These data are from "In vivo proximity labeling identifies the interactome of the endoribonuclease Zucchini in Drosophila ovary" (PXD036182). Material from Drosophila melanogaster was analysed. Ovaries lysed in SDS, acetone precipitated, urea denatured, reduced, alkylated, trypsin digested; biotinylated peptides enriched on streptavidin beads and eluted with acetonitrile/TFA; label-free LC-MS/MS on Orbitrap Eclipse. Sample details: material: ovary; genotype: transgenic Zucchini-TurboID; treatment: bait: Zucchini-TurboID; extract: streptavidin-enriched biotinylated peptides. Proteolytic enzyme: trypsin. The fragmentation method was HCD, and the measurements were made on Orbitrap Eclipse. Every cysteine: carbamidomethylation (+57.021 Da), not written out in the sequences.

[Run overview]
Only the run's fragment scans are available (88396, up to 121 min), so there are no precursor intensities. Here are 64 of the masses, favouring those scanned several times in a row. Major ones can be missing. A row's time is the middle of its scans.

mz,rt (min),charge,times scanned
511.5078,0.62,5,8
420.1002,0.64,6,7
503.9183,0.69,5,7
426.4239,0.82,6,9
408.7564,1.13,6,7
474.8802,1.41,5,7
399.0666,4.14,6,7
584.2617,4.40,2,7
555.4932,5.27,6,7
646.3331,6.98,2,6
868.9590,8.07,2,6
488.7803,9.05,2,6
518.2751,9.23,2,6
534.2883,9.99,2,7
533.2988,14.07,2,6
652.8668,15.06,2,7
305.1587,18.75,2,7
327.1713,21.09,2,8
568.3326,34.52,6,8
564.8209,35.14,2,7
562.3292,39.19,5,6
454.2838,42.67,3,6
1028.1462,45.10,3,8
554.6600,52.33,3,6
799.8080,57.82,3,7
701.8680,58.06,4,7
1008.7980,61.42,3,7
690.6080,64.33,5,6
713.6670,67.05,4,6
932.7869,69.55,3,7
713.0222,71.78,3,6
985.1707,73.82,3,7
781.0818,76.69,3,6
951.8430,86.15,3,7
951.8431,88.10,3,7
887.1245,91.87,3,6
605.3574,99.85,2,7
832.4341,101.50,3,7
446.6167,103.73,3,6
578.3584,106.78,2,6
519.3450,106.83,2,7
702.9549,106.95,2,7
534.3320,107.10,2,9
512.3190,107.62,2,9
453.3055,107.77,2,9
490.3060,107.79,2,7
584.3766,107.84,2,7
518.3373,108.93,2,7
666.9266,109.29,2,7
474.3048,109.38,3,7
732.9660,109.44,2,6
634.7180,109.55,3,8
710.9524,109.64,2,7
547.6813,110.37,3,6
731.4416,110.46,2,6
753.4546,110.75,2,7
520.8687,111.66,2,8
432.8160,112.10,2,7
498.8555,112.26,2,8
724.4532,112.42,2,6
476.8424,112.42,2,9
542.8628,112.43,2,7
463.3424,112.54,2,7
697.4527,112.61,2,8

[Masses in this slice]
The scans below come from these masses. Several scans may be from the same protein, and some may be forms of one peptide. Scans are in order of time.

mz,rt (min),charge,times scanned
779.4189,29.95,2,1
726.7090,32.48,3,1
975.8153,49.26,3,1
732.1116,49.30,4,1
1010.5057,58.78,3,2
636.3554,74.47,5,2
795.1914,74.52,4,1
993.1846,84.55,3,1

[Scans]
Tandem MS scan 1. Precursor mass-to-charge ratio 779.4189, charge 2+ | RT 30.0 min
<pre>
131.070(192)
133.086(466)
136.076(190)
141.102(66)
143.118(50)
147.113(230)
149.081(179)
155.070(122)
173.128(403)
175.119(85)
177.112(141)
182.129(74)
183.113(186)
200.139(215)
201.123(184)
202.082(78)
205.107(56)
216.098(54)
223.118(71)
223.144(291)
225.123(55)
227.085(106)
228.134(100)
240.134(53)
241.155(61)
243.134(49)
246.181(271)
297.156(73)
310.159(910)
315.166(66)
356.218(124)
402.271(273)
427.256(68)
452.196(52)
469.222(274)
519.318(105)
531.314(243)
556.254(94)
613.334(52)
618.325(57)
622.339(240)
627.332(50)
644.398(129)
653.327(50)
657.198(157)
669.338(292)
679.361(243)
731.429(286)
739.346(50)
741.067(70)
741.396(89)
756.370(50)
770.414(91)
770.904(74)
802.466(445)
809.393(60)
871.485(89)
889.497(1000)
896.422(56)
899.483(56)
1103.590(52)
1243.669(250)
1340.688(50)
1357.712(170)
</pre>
ID: SLNK[Biotin]SASIEGVVK (fairly high, 90%)
Protein: Ribosomal L1 domain-containing protein CG13096 (CG13096, Q9VLK2)
Interpreted peaks: y1 at 147.113; y2 at 246.181; y4 at 402.271; y5 at 531.314; y6 at 644.398; y7 at 731.429; y8 at 802.466; y9 at 889.497; y10 at 1243.669; y10++ at 622.339; y11 at 1357.712; y11++ at 679.361; b2 at 201.123; b3 at 315.166; b4 at 669.338; b5 at 756.370; y9-H2O at 871.485; y10-H2O++ at 613.334; y11-NH3 at 1340.688; b2-H2O at 183.113; b3-H2O at 297.156; b5-NH3 at 739.346; b6-H2O at 809.393; b7-H2O at 896.422; a2 at 173.128; prec-H2O++ at 770.414; prec-NH3++ at 770.904; internal-LN-CO at 200.139; internal-IE-H2O at 225.123; internal-LN at 228.134; internal-IE at 243.134; internal-NK[Biotin] at 469.222; internal-NK[Biotin]S at 556.254

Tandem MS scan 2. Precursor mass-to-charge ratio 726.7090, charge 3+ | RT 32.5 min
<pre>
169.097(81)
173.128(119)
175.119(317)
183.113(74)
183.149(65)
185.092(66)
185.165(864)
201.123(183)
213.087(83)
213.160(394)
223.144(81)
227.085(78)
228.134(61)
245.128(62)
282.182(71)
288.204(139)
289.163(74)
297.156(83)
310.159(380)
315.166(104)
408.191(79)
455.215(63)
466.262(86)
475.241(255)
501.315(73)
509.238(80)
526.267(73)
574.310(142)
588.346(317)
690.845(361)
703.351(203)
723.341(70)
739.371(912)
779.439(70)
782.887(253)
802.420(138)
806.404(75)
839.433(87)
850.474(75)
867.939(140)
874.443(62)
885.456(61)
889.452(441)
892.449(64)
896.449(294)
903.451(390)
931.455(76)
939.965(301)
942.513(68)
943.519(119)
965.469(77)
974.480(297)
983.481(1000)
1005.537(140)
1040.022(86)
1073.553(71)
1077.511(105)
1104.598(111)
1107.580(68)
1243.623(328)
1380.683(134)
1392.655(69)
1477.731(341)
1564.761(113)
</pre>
ID: VLSSGGLSPHK[Biotin]SVEVWNR (fairly high, 90%)
Protein: Protein suppressor of forked (su(f), P25991)
Interpreted peaks: y1 at 175.119; y2 at 289.163; y3 at 475.241; y4 at 574.310; y5 at 703.351; y6 at 802.420; y7 at 889.452; y8 at 1243.623; y9 at 1380.683; y9++ at 690.845; y10 at 1477.731; y10++ at 739.371; y11 at 1564.761; y11++ at 782.887; y12++ at 839.433; y13++ at 867.939; y14++ at 896.449; y15++ at 939.965; y16++ at 983.481; y17++ at 1040.022; b2 at 213.160; y15-NH3++ at 931.455; y16-H2O++ at 974.480; b3-H2O at 282.182; a2 at 185.165; internal-LS-CO at 173.128; internal-LS-H2O at 183.113; internal-SP at 185.092; internal-LS at 201.123; internal-GGL at 228.134; internal-SGGL at 315.166

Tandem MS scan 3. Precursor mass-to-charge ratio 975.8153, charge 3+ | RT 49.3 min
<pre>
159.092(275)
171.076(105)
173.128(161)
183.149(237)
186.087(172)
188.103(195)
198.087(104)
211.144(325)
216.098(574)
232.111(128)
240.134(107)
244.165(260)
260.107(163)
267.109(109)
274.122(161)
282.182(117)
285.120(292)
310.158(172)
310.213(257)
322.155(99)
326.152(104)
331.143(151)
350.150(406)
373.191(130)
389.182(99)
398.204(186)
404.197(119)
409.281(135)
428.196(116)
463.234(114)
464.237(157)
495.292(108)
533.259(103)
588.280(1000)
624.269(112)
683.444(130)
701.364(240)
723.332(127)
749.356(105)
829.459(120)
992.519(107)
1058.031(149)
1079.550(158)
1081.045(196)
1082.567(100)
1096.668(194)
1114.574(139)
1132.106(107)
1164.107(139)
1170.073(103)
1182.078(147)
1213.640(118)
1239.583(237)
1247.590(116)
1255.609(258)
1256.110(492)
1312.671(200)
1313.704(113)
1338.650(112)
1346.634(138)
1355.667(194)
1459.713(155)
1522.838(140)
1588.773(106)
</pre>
ID: NTSIFSDYRYVLQVCSYKIPSCPK (high, 99%)
Protein: Ribosomal L1 domain-containing protein CG13096 (CG13096, Q9VLK2)
Interpreted peaks: y2 at 244.165; y3 at 404.197; y5 at 588.280; y6 at 701.364; y7 at 829.459; y8 at 992.519; y9 at 1079.550; y10 at 1239.583; y11 at 1338.650; y17++ at 1081.045; y19++ at 1182.078; y20++ at 1255.609; y22++ at 1355.667; b2 at 216.098; b11 at 1346.634; b12 at 1459.713; b2-H2O at 198.087; b3-H2O at 285.120; b4-H2O at 398.204; a2 at 188.103; internal-IP-CO at 183.149; internal-IP at 211.144; internal-VC-CO at 232.111; internal-VC at 260.107; y20++ 13C at 1256.110

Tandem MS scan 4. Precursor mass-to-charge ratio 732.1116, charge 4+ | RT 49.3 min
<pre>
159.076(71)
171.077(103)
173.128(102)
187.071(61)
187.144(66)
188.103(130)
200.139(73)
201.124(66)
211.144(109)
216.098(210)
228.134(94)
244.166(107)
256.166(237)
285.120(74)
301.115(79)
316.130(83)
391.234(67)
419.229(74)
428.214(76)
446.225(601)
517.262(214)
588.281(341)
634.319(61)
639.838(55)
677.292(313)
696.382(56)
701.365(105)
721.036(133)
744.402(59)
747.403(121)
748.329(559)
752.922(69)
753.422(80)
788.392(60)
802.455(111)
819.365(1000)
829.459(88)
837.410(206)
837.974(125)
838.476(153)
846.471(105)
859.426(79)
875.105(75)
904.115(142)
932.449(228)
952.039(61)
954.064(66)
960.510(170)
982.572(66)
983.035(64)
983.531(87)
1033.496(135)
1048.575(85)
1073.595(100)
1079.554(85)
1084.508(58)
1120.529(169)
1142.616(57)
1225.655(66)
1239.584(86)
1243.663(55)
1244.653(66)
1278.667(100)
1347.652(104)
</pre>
The same neutral mass as scan 3, in a different charge state and at about the same time. Shared peaks include that scan's b2, y2, y5, y6, y7, y9 and y10.
ID: NTSIFSDYRYVLQVCSYKIPSCPK (high, 99%)
Protein: Ribosomal L1 domain-containing protein CG13096 (CG13096, Q9VLK2)
Interpreted peaks: y2 at 244.166; y5 at 588.281; y6 at 701.365; y7 at 829.459; y9 at 1079.554; y10 at 1239.584; y17+++ at 721.036; y19+++ at 788.392; y20+++ at 837.410; y21+++ at 875.105; y22+++ at 904.115; b2 at 216.098; b9 at 1084.508; b3-H2O at 285.120; a2 at 188.103
Probably mixed in: AALYTGGIVGGLSTIAACAPSDK [z=3] - b3 at 256.166; b4 at 419.229; y4 at 446.225; y5 at 517.262; b7 at 634.319; y6 at 677.292; b8 at 747.403; y7 at 748.329; y8 at 819.365; b9 at 846.471; y9 at 932.449; b11 at 960.510; y10 at 1033.496; b12 at 1073.595; y11 at 1120.529; y14 at 1347.652

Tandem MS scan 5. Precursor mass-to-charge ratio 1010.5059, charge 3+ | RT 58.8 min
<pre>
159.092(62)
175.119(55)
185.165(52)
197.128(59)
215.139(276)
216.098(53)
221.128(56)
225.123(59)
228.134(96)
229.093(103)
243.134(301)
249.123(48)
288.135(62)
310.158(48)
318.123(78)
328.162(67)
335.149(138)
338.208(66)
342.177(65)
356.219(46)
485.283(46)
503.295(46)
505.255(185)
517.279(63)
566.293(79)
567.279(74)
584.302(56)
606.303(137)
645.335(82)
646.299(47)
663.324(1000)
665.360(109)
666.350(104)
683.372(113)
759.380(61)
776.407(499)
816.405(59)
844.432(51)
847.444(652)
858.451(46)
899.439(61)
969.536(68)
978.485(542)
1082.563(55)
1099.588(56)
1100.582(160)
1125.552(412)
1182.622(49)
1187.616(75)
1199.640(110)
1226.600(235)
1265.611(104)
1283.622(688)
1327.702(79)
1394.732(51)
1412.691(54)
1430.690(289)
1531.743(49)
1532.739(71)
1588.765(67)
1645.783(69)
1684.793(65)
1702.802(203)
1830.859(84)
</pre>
ID: ELINNVGKTMVQGGGTFGTFMAIGTGIRC (high, 99%)
Protein: Reactive oxygen species modulator 1 (Dmel\CG6878, Q9VUM2)
Interpreted peaks: y2 at 335.149; y4 at 505.255; y5 at 606.303; y6 at 663.324; y7 at 776.407; y8 at 847.444; y9 at 978.485; y10 at 1125.552; y11 at 1226.600; y12 at 1283.622; y13 at 1430.690; y14 at 1531.743; y15 at 1588.765; y16 at 1645.783; y17 at 1702.802; y18 at 1830.859; b2 at 243.134; b3 at 356.219; b5 at 584.302; b6 at 683.372; b9 at 969.536; b10 at 1100.582; b11 at 1199.640; b12 at 1327.702; y2-NH3 at 318.123; y6-NH3 at 646.299; y7-NH3 at 759.380; y12-H2O at 1265.611; y13-H2O at 1412.691; y17-H2O at 1684.793; b2-H2O at 225.123; b3-H2O at 338.208; b5-H2O at 566.293; b5-NH3 at 567.279; b6-H2O at 665.360; b6-NH3 at 666.350; b10-H2O at 1082.563; b11-NH3 at 1182.622; a2 at 215.139; internal-GGT at 216.098; internal-TF-CO at 221.128; internal-IN at 228.134; internal-NN at 229.093; internal-TF at 249.123; internal-NNV at 328.162; internal-INN at 342.177; y14 13C at 1532.739

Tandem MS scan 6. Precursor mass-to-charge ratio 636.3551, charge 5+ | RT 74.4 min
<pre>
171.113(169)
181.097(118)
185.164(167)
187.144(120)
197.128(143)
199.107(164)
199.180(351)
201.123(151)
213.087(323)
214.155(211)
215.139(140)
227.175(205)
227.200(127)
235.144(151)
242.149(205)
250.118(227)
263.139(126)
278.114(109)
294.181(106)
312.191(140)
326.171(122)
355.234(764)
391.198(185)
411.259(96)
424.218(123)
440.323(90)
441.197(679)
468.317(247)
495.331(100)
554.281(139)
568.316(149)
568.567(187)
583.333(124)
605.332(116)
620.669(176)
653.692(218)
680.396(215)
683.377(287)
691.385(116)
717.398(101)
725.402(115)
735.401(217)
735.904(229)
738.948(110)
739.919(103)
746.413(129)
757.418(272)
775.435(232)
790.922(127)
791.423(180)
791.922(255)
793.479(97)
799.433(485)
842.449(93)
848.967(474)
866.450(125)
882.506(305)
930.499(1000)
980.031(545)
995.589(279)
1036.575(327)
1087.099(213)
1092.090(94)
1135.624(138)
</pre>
ID: LLQLPDIDPTLVYVQYMKFARRAEGIK (high, 99%)
Protein: Protein suppressor of forked (su(f), P25991)
Interpreted peaks: y12++ at 735.401; y13++ at 799.433; y14++ at 848.967; y15++ at 930.499; y15+++ at 620.669; y16++ at 980.031; y16+++ at 653.692; y17++ at 1036.575; y17+++ at 691.385; y18++ at 1087.099; y19++ at 1135.624; y19+++ at 757.418; b2 at 227.175; b3 at 355.234; b4 at 468.317; b6 at 680.396; b7 at 793.479; y13-NH3++ at 790.922; a2 at 199.180; a4 at 440.323; internal-GI at 171.113; internal-PT-H2O at 181.097; internal-TL-CO at 187.144; internal-TL-H2O at 197.128; internal-PT at 199.107; internal-PD at 213.087; internal-LQ-CO at 214.155; internal-TL at 215.139; internal-VY-CO at 235.144; internal-LQ at 242.149; internal-VY at 263.139; internal-PTL-H2O at 294.181; internal-PTL at 312.191; internal-LPD at 326.171; internal-YVQ at 391.198; internal-PTLV at 411.259; internal-PDID at 441.197; y12++ 13C at 735.904; y13-NH3++ 13C at 791.423; y13-NH3++ 13C2 at 791.922

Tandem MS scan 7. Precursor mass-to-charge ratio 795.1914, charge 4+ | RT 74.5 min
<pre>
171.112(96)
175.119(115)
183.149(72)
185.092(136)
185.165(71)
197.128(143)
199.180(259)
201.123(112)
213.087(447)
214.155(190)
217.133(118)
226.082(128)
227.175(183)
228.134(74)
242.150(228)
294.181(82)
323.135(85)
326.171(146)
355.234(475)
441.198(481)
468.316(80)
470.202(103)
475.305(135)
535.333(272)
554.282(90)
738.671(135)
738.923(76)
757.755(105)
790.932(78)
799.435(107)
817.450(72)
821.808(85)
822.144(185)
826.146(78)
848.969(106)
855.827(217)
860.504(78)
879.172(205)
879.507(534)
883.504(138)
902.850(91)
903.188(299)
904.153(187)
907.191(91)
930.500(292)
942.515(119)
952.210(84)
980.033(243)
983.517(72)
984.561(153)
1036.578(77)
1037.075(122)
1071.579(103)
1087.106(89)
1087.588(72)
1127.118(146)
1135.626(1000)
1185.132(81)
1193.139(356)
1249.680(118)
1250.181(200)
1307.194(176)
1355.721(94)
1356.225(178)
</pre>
Same neutral mass as scan 6, in a different charge state and at about the same time. The peaks in common include that scan's b4, y13++, y14++, y15++, y16++, y17++, y18++ and y19++.
ID: LLQLPDIDPTLVYVQYMKFARRAEGIK (high, 99%)
Protein: Protein suppressor of forked (su(f), P25991)
Interpreted peaks: y13++ at 799.435; y14++ at 848.969; y15++ at 930.500; y16++ at 980.033; y17++ at 1036.578; y18++ at 1087.106; y19++ at 1135.626; y20++ at 1193.139; y21++ at 1249.680; y22++ at 1307.194; y23++ at 1355.721; y23+++ at 904.153; b2 at 227.175; b3 at 355.234; b4 at 468.316; y8-NH3 at 883.504; y19-NH3++ at 1127.118; a2 at 199.180; prec-NH3++++ at 790.932; internal-LPD at 326.171; internal-PDID at 441.198; y17++ 13C at 1037.075; y21++ 13C at 1250.181; y23++ 13C at 1356.225

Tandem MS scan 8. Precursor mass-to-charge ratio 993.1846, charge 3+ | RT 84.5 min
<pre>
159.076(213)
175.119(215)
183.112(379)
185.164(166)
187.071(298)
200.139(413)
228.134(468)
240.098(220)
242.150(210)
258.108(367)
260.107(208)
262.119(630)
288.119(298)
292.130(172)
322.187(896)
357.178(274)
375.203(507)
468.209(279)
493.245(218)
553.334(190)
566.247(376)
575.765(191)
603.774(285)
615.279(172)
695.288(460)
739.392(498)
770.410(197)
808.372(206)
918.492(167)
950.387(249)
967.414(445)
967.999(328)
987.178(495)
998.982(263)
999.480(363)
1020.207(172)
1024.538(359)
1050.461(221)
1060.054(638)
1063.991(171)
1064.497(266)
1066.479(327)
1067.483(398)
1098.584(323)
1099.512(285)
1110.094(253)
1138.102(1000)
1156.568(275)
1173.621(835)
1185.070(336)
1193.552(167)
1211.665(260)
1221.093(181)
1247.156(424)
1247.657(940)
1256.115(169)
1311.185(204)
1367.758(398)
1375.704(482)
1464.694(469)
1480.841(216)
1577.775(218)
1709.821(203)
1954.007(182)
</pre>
ID: QVEQFAGVALTAAVDLRGNLESLTGDFR (fairly high, 90%)
Protein: Uncharacterized protein, isoform A (Dmel\CG42306, B7YZK1)
Interpreted peaks: y1 at 175.119; y2 at 322.187; y13++ at 739.392; y18++ at 967.999; y19++ at 1024.538; y20++ at 1060.054; y22++ at 1138.102; y23++ at 1173.621; y24++ at 1247.156; y25++ at 1311.185; y26++ at 1375.704; b2 at 228.134; b3 at 357.178; b4-NH3 at 468.209; b5-NH3 at 615.279; a2 at 200.139; prec-H2O+++ at 987.178; internal-AAV at 242.150; internal-FAGV at 375.203; y24++ 13C at 1247.657

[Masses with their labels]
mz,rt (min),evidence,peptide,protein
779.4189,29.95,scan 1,SLNK[Biotin]SASIEGVVK,CG13096
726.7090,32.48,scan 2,VLSSGGLSPHK[Biotin]SVEVWNR,su(f)
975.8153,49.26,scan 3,NTSIFSDYRYVLQVCSYKIPSCPK,CG13096
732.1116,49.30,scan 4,NTSIFSDYRYVLQVCSYKIPSCPK,CG13096
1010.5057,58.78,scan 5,ELINNVGKTMVQGGGTFGTFMAIGTGIRC,Reactive oxygen species modulator 1 (Q9VUM2)
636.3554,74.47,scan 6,LLQLPDIDPTLVYVQYMKFARRAEGIK,su(f)
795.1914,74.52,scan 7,LLQLPDIDPTLVYVQYMKFARRAEGIK,su(f)
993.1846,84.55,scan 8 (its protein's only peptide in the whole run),QVEQFAGVALTAAVDLRGNLESLTGDFR,"Uncharacterized protein, isoform A (B7YZK1) (rests on one peptide)"

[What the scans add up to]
- Scans 1, 3 and 4: 2 peptides of Ribosomal L1 domain-containing protein CG13096 (CG13096, Q9VLK2). These scans cover residues 11-23 and 294-317 of its 681 residues.
- Scans 2, 6 and 7: 2 peptides of Protein suppressor of forked (su(f), P25991). These scans cover residues 399-425 and 503-520 of its 765 residues.